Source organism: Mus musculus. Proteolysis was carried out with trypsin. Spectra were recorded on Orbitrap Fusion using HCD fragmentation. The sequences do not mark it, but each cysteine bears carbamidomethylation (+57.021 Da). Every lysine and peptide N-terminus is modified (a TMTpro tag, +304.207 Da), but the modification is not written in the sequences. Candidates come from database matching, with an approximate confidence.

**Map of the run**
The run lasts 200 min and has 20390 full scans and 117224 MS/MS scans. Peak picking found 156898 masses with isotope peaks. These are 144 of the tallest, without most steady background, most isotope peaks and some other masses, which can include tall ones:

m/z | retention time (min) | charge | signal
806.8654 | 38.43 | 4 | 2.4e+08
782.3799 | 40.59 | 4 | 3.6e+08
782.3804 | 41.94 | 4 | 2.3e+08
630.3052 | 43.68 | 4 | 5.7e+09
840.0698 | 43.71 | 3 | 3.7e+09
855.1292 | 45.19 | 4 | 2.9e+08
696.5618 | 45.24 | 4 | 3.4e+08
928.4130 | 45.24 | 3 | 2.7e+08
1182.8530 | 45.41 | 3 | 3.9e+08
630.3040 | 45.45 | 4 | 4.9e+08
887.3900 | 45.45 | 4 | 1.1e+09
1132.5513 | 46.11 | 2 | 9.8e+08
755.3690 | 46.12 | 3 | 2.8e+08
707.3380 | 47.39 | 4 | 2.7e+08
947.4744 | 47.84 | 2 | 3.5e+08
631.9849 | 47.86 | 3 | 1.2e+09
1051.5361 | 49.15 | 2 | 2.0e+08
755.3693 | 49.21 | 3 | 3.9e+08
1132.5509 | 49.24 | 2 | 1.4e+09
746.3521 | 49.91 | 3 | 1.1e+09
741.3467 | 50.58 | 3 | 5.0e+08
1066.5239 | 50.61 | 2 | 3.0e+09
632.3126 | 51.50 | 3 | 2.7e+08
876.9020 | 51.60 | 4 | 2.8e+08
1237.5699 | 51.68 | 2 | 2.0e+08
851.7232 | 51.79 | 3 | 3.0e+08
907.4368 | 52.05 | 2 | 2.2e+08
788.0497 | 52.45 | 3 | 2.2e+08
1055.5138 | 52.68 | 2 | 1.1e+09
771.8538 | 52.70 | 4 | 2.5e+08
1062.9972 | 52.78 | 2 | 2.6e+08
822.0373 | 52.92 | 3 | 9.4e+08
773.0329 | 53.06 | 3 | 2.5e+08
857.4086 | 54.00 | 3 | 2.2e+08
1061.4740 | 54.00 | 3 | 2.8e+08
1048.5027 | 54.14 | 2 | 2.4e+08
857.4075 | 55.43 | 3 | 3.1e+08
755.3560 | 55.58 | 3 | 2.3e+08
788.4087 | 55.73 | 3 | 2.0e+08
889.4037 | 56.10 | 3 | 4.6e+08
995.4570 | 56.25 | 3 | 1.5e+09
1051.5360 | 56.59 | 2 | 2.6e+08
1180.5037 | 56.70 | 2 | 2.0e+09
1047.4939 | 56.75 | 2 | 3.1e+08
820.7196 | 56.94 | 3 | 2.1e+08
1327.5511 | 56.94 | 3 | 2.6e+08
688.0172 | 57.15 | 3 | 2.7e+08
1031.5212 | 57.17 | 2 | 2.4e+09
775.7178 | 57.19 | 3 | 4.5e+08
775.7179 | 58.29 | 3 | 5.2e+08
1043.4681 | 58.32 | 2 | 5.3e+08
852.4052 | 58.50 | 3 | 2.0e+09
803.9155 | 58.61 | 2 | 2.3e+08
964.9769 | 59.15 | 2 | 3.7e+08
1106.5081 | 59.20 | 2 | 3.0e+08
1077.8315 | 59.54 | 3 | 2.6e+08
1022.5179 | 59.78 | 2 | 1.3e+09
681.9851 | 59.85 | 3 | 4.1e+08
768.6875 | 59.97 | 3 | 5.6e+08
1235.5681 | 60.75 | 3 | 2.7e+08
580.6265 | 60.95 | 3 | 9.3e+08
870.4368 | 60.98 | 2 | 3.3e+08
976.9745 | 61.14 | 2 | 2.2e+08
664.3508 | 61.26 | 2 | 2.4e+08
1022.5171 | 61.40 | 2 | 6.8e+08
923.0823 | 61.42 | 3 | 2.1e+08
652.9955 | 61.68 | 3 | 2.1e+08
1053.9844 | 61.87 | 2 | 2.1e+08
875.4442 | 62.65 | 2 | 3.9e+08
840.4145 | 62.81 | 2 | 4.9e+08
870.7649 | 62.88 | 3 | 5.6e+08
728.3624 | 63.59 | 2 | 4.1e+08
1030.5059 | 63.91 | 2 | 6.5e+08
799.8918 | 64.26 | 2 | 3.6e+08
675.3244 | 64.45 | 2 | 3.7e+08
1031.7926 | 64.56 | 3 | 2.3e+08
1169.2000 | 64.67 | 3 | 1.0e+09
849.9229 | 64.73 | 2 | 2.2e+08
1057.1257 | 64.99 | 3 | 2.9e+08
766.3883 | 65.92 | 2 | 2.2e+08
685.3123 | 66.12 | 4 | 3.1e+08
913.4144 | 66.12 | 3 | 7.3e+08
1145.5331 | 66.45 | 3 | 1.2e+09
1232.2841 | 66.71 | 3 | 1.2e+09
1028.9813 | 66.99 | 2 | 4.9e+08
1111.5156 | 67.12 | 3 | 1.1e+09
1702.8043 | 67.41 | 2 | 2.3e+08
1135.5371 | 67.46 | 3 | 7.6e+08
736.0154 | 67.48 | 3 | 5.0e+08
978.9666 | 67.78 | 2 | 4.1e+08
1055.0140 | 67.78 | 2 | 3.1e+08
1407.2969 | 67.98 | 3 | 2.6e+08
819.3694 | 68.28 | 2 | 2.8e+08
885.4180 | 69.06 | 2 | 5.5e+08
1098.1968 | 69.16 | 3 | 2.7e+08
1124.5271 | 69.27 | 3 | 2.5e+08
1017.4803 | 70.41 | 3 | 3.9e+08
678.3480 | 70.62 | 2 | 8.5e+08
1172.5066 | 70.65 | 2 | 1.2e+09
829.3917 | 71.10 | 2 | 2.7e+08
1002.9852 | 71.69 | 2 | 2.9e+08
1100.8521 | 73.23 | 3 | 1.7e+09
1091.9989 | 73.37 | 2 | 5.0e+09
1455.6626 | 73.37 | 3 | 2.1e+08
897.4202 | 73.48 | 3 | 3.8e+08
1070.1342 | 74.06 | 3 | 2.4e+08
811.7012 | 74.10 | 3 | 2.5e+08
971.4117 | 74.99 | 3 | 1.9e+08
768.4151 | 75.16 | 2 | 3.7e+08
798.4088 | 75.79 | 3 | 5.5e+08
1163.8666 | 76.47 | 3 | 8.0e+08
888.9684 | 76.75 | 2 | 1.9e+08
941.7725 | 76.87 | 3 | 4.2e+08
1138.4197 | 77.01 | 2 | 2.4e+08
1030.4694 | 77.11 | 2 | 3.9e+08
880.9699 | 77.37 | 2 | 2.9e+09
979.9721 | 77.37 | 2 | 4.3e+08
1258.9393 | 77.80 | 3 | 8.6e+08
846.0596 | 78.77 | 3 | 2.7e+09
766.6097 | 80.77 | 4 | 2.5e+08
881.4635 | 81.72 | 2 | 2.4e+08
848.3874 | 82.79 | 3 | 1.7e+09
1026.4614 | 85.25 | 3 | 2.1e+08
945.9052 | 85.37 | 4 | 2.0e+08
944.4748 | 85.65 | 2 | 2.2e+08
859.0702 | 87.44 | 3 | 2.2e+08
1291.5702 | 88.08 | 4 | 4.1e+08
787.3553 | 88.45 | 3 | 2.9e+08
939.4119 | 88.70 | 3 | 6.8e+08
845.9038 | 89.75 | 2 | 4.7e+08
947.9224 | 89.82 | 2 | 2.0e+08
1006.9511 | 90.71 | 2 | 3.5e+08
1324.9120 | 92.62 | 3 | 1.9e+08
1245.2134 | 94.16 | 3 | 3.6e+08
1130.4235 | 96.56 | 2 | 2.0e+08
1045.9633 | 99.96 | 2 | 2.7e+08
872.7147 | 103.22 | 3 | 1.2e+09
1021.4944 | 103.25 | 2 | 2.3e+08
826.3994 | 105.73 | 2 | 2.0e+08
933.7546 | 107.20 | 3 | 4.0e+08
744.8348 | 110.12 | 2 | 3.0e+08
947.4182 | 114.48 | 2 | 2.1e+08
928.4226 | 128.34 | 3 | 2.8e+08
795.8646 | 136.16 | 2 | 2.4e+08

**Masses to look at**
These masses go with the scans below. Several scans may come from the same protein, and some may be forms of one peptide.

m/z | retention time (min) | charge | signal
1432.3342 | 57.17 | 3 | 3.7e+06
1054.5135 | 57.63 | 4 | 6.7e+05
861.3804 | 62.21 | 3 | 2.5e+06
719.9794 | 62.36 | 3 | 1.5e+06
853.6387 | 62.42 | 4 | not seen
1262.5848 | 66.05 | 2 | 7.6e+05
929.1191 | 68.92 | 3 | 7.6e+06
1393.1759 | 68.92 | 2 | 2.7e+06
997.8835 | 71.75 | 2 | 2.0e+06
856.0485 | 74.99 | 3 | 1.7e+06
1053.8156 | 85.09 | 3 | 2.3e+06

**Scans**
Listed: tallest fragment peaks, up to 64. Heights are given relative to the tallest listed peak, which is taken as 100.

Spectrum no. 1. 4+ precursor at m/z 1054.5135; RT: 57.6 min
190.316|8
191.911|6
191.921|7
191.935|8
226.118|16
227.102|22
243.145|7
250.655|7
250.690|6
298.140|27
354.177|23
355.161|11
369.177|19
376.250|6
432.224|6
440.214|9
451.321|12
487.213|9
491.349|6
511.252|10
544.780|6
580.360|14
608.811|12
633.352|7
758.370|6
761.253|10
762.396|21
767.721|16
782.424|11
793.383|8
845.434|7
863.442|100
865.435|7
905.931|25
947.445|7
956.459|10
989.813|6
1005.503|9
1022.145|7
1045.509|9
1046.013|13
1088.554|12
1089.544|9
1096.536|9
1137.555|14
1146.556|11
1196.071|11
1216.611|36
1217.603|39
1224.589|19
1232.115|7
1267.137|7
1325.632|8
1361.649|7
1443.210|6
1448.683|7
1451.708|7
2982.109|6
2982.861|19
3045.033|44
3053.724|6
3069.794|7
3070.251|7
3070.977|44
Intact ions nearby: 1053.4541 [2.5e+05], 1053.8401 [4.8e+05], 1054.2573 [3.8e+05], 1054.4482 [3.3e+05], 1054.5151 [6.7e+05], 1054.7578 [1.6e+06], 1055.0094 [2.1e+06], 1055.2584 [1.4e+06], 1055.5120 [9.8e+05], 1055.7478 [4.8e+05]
Peak identities: b5 at 863.442; b8 at 1216.611; internal-PEA at 298.140; internal-PQQ at 354.177; b4 at 762.396; internal-PEAA at 369.177; internal-PAG at 226.118; y2 at 580.360; b7 at 1088.554; y1 at 451.321; internal-QPE at 355.161; y4 at 782.424; internal-PEAAAA at 511.252; internal-PEAAA at 440.214; b3 at 633.352; b5-H2O at 845.434; b1 at 376.250
Hits:
#1 AQEETPQQPEAAAAVTTPVT(ph)PAGHSHPETNSN(deam)EK at M+1 (0.50)
#2 AQEETPQQPEAAAAVTT(ph)PVTPAGHSHPETNSNEK at M+2 (0.15)
#3 AQEETPQQPEAAAAVTTPVT(ph)PAGHSHPETNSNEK at M+2 (0.05)
#4 AQEETPQQPEAAAAVT(ph)TPVTPAGHSHPETNSNEK at M+2 (0.05)

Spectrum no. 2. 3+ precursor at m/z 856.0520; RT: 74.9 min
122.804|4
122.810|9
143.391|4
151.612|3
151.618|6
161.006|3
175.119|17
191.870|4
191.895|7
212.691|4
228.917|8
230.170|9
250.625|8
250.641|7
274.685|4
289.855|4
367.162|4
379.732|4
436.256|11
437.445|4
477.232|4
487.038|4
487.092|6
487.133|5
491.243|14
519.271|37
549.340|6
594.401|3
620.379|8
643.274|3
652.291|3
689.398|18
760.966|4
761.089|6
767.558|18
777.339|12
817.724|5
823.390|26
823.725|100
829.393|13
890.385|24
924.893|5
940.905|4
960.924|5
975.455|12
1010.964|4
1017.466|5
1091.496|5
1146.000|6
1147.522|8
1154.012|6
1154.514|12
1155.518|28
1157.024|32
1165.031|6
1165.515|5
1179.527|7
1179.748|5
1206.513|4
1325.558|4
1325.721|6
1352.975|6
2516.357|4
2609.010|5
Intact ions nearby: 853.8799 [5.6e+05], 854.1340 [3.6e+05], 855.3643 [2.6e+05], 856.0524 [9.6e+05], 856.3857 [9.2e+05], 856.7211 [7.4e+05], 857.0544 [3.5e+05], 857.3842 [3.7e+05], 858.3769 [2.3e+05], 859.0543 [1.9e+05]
Peak identities: y4 at 519.271; parent-H3PO4+++ at 823.390; y15++ at 890.385; b4-H3PO4 at 689.398; y1 at 175.119; y13++ at 777.339; b15-H3PO4++ at 975.455; b1 at 436.256; b3 at 620.379; b18-H3PO4++ at 1147.522; y9 at 1179.527; b2 at 549.340; y16-H3PO4++ at 924.893; b16-H3PO4++ at 1010.964
Hits:
#1 MIAS(ph)PEGSETMREEDACLR (0.99)

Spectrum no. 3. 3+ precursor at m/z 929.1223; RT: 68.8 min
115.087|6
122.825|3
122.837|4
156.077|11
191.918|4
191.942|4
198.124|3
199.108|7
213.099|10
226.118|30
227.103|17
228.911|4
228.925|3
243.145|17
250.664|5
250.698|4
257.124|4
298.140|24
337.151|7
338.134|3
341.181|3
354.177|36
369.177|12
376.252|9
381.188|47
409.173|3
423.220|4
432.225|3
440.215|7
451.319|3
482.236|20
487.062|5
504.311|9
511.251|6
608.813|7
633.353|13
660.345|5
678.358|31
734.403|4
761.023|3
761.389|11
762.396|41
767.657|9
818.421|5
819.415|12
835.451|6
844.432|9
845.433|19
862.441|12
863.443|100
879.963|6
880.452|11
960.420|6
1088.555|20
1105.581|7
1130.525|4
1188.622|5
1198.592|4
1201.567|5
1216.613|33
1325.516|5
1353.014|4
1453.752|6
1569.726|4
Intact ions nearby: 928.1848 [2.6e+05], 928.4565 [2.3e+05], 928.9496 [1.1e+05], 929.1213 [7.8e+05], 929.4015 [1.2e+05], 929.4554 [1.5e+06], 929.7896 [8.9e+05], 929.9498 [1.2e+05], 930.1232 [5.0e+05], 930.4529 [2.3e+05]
Peak identities: b5 at 863.443; y4 at 381.188; b4 at 762.396; internal-PQQ at 354.177; b8 at 1216.613; y7 at 678.358; internal-PQ at 226.118; internal-PEA at 298.140; y5 at 482.236; b7 at 1088.555; b5-H2O at 845.433; internal-PE at 227.103; b3 at 633.353; y9-H3PO4 at 862.441; internal-PEAA at 369.177; y1 at 156.077; y8-H3PO4 at 761.389; y2 at 213.099; b1 at 376.252; b2 at 504.311; internal-TP at 199.108; internal-PEAAA at 440.215; y9 at 960.420; a5 at 835.451; internal-PEAAAA at 511.251; a8 at 1188.622; y7-H2O at 660.345; y12 at 1201.567; y16 at 1569.726; a4 at 734.403; y11 at 1130.525; internal-QQ at 257.124; internal-PQ-CO at 198.124
Hits:
#1 AQEETPQQPEAAAAVTT(ph)PVTPAGH (0.95)

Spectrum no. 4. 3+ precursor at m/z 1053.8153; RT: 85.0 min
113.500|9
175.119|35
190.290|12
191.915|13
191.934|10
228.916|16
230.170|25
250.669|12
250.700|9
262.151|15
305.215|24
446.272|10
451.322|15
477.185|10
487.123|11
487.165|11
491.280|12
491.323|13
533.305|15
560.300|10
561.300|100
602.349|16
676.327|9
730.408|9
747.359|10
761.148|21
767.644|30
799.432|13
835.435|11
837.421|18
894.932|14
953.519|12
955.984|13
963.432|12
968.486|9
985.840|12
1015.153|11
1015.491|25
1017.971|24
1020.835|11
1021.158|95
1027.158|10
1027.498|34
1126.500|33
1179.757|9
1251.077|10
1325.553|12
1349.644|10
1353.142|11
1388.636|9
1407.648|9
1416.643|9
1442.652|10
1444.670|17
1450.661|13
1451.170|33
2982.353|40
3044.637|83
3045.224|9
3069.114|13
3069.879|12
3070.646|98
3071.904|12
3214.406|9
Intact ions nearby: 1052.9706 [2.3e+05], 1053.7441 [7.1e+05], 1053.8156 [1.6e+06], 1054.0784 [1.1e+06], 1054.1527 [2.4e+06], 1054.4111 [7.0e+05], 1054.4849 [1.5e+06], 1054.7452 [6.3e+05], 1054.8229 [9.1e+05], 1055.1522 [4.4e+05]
Peak identities: y5 at 561.300; parent-H3PO4+++ at 1021.158; y1 at 175.119; y10 at 1126.500; intact tag at 305.215; y15++ at 1017.971; y12++ at 837.421; b3 at 602.349; y13++ at 894.932; b5-H3PO4 at 799.432; y9 at 963.432; y7 at 747.359; b17-H3PO4++ at 1251.077; b10-H3PO4 at 1388.636; y6 at 676.327; b12-H3PO4++ at 968.486; b4 at 730.408
Hits:
#1 PAEQS(ph)LDMDDKDYSEADGLSER (0.99)

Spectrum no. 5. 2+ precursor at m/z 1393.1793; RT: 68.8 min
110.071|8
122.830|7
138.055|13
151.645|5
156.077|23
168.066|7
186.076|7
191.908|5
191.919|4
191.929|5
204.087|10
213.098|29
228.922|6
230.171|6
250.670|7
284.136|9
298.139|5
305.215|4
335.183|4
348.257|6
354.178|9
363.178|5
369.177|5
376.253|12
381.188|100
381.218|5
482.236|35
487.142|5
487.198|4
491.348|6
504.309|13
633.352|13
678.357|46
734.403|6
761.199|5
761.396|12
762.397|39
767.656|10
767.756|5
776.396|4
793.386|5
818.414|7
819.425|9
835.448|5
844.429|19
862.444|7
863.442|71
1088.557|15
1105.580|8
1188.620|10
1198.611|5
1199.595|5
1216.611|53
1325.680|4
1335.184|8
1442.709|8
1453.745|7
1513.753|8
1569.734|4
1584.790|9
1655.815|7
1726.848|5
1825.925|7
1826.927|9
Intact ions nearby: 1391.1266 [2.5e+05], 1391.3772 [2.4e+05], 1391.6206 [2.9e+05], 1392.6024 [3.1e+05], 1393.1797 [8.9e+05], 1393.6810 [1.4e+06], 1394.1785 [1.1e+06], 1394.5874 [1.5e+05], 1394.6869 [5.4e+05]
Same neutral mass as scan 3, in a different charge state and at about the same time. The peaks in common include that scan's b7, b8, y1, y2, y4, y5, y7 and y16.
Peak identities: y4 at 381.188; b5 at 863.442; b8 at 1216.611; y7 at 678.357; b4 at 762.397; y5 at 482.236; y2 at 213.098; y1 at 156.077; b7 at 1088.557; b2 at 504.309; b3 at 633.352; b1 at 376.253; y8-H3PO4 at 761.396; a8 at 1188.620; b15 M+1 at 1826.927; y3 at 284.136; b12 at 1584.790; internal-PQQ at 354.178; b10 at 1442.709; b11 at 1513.753; imm. H at 110.071; b13 at 1655.815; b15 at 1825.925; y9-H3PO4 at 862.444; a4 at 734.403; a1 at 348.257; b14 at 1726.848; y4-H2O at 363.178; a5 at 835.448; internal-PEAA at 369.177; internal-PEA at 298.139; b8-NH3 at 1199.595; b8-H2O at 1198.611; intact tag at 305.215; y16 at 1569.734
Hits:
#1 AQEETPQQPEAAAAVTT(ph)PVTPAGH (0.95)

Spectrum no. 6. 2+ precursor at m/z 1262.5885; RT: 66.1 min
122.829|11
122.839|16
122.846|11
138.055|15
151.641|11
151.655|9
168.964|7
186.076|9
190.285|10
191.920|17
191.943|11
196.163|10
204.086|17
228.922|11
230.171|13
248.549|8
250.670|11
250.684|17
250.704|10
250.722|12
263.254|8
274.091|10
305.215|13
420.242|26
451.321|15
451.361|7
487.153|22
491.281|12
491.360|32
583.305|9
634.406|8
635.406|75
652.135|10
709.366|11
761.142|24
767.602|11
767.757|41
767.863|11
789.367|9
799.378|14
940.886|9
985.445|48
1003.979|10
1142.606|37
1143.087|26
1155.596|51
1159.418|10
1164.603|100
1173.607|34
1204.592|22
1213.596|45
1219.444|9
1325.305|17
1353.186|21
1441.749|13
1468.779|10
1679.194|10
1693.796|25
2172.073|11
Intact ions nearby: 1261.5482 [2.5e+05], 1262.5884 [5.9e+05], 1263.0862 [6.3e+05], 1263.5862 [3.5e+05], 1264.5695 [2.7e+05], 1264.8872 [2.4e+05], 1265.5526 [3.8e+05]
Peak identities: y3 at 635.406; b6 at 985.445; parent-H3PO4++ at 1213.596; b1 at 420.242; y1 at 451.321; b4 at 799.378; intact tag at 305.215; y10-H3PO4 at 1441.749; y15-H3PO4++ at 1003.979; b2 at 583.305
Hits:
#1 DYSEADGLS(ph)ERTT(ph)PSK (0.50)
#2 DYSEADGLSERT(ph)T(ph)PSK (0.20)
#3 DYSEADGLS(ph)ERT(ph)TPSK (0.15)

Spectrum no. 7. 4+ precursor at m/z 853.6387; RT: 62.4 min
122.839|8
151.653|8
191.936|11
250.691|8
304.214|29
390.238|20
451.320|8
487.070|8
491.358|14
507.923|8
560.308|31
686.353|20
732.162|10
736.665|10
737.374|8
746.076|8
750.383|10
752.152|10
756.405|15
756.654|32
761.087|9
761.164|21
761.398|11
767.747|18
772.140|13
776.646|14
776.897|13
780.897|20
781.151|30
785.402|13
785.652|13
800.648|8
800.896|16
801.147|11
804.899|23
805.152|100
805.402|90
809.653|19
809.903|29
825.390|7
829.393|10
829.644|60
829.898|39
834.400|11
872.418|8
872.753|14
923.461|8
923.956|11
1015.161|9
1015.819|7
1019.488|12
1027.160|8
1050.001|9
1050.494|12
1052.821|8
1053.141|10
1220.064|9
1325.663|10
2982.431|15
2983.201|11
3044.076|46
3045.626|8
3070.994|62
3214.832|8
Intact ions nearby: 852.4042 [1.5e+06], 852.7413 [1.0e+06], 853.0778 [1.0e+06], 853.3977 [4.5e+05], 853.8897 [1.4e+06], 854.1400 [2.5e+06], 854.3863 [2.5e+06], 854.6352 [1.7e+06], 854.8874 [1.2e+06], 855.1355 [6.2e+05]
Peak identities: none made
Hits: no reliable match

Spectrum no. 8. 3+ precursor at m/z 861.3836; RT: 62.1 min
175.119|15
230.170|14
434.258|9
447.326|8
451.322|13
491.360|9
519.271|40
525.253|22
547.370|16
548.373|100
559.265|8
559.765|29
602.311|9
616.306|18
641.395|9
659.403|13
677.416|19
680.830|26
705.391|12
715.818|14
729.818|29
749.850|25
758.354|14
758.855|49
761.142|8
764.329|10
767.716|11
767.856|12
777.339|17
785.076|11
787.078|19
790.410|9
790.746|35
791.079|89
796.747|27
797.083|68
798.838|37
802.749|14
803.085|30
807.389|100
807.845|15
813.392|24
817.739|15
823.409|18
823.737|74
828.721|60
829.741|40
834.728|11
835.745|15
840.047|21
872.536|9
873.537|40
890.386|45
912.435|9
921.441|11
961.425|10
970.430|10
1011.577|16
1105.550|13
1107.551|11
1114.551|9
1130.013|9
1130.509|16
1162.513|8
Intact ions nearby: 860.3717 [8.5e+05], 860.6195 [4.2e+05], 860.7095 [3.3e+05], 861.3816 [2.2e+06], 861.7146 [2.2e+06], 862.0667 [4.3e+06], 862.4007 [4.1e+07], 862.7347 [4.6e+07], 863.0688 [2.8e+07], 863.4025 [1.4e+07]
Against scan 2, this peptide measures about 15.99 Da heavier. The peaks in common include scan 2's y1, y4, y13++ and y15++.
Peak identities: parent-H3PO4+++ at 828.721; y15++ at 890.386; y4 at 519.271; parent-CH4SO+++ at 840.047; y13++ at 777.339; y1 at 175.119; b4-H3PO4 at 705.391; y9-NH3 at 1162.513
Hits:
#1 M(ox)IAS(ph)PEGSETMREEDACLR (0.60)

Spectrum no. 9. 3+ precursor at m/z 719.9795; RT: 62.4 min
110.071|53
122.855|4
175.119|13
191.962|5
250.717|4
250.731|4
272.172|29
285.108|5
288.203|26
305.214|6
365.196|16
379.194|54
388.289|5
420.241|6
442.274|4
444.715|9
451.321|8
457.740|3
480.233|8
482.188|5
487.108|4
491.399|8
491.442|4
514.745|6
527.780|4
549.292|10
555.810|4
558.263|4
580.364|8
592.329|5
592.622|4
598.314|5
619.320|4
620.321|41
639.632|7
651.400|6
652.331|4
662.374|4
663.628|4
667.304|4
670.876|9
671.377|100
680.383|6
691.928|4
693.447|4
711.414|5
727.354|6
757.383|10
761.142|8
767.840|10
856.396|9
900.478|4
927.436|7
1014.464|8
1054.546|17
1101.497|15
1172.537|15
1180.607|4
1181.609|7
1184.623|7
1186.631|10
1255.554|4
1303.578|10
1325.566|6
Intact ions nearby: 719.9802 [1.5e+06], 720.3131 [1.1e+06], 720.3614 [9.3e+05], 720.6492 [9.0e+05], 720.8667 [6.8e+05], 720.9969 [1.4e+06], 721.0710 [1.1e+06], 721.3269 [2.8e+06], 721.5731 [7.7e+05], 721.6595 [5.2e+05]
Peak identities: b4++ at 379.194; imm. H at 110.071; b3 at 620.321; y2 at 272.172; y11-H3PO4 at 1172.537; y10-H3PO4 at 1101.497; y1 at 175.119; b4 at 757.383; y12-H3PO4 at 1303.578; b5++ at 444.715; y7-H3PO4 at 856.396; b6++ at 480.233; y9-H3PO4 at 1014.464; y8-H3PO4 at 927.436; intact tag at 305.214; y6-H3PO4 at 727.354; b1 at 420.241; b7-H2O++ at 514.745; a3 at 592.329; y5-H3PO4 at 598.314; b8-H2O++ at 558.263; b10++ at 667.304
Hits:
#1 DEAHMASSAEEAWS(ph)PR (0.99)

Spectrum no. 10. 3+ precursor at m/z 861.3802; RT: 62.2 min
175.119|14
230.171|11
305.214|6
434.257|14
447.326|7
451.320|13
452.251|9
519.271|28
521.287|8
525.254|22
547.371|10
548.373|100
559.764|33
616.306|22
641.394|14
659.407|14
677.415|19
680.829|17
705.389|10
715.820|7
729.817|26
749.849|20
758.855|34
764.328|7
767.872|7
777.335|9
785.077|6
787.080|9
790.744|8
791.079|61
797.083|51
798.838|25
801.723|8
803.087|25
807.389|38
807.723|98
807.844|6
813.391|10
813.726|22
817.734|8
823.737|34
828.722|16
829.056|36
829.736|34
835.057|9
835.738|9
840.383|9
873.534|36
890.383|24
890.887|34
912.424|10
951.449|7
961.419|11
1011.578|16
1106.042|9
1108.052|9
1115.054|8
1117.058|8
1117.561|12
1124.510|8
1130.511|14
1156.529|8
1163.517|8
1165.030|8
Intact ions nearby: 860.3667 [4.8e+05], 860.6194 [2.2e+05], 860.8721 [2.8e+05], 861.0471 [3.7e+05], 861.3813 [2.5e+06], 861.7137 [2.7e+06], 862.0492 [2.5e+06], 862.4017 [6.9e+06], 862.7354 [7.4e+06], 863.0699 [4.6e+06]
Compared with scan 2, the neutral mass is about 15.98 Da heavier. Shared peaks include scan 2's y1, y4, y13++ and y15++. Shifted by that mass: that scan's b1 to 452.251.
Peak identities: parent-H3PO4+++ M+1 at 829.056; y15++ M+1 at 890.887; y4 at 519.271; y15++ at 890.383; parent-H3PO4+++ at 828.722; y1 at 175.119; b4-H3PO4 at 705.389; y13++ at 777.335; b1 at 452.251; intact tag at 305.214
Hits:
#1 M(ox)IAS(ph)PEGSETMREEDACLR (0.90)

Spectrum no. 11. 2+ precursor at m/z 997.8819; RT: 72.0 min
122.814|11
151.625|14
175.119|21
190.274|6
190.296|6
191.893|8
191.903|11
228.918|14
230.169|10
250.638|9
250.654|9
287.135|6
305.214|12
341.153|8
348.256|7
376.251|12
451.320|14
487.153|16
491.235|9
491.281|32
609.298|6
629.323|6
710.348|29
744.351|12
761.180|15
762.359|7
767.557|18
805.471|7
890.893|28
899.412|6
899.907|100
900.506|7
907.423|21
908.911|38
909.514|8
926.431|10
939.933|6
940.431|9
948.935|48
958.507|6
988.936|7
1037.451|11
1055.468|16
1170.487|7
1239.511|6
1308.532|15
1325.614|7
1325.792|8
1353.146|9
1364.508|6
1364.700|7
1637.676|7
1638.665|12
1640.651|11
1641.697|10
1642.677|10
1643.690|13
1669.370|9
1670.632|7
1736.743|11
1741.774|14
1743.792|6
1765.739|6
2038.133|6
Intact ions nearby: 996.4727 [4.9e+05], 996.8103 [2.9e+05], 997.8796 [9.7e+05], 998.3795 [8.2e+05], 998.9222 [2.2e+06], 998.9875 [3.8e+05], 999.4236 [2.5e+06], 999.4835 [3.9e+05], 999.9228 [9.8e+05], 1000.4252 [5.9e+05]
Peak identities: b2 at 491.281; y6 at 710.348; y1 at 175.119; y9 at 1055.468; intact tag at 305.214; b1 at 376.251; y9-H2O at 1037.451; y8 at 926.431; y10 at 1170.487; a1 at 348.256; y2-NH3 at 287.135; y5 at 609.298; y11-H3PO4 at 1239.511
Hits:
#1 ADS(ph)S(ph)DETDTSFAER (0.98)

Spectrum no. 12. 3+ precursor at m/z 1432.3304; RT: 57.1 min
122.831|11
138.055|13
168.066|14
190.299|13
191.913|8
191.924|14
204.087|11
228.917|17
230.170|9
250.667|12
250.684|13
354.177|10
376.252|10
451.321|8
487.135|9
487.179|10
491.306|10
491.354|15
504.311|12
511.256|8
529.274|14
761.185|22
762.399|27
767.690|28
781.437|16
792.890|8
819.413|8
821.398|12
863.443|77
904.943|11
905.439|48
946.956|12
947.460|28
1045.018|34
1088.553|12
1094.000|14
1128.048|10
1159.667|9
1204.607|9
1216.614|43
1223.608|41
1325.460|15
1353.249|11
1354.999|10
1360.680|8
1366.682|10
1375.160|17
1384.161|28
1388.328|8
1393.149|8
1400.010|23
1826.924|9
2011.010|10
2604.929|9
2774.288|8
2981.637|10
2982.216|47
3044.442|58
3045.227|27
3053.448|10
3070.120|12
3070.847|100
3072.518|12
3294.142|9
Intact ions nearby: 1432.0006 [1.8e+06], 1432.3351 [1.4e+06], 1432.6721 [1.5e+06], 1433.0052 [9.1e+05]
Peak identities: b5 at 863.443; b8 at 1216.614; y8 at 1223.608; y17-H3PO4++ at 1045.018; b24++ at 1384.161; y15-H3PO4++ M+1 at 947.460; b4 at 762.399; b24-H2O++ at 1375.160; y4 at 781.437; y17++ at 1094.000; b7 at 1088.553; b2 at 504.311; y15-H3PO4++ at 946.956; internal-PQQ at 354.177; b1 at 376.252; y1 at 451.321; y9 at 1360.680
Hits:
#1 AQEETPQQPEAAAAVT(ph)TPVTPAGHS(ph)HPETN(deam)SNEK at M+1 (0.90)

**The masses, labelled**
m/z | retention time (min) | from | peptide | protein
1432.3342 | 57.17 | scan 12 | AQEETPQQPEAAAAVT(ph)TPVTPAGHS(ph)HPETN(deam)SNEK at M+1 | Epb41l1
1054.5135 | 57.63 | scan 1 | AQEETPQQPEAAAAVTTPVT(ph)PAGHSHPETNSN(deam)EK at M+1 (uncertain) | Epb41l1, if the peptide is right
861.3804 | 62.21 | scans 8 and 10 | M(ox)IAS(ph)PEGSETMREEDACLR | Epb41l1
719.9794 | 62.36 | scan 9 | DEAHMASSAEEAWS(ph)PR | Epb41l1
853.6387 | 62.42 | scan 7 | unknown | -
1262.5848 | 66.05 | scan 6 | DYSEADGLS(ph)ERTT(ph)PSK (site uncertain) | Epb41l1
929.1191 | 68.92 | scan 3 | AQEETPQQPEAAAAVTT(ph)PVTPAGH | Epb41l1
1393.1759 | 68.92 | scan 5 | AQEETPQQPEAAAAVTT(ph)PVTPAGH | Epb41l1
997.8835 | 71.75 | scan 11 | ADS(ph)S(ph)DETDTSFAER | Epb41l1
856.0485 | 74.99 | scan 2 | MIAS(ph)PEGSETMREEDACLR | Epb41l1
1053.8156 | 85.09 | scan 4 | PAEQS(ph)LDMDDKDYSEADGLSER | Epb41l1

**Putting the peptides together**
- Scans 2, 3, 4, 5, 6, 9, 10, 11 and 12: 7 peptides of Erythrocyte membrane protein band 4.1 like 1 (Epb41l1, E9PV14). These scans cover residues 14-47, 56-82, 632-650, 735-748 and 814-829 of its 1556 residues. Scans 1 and 8 may belong here too.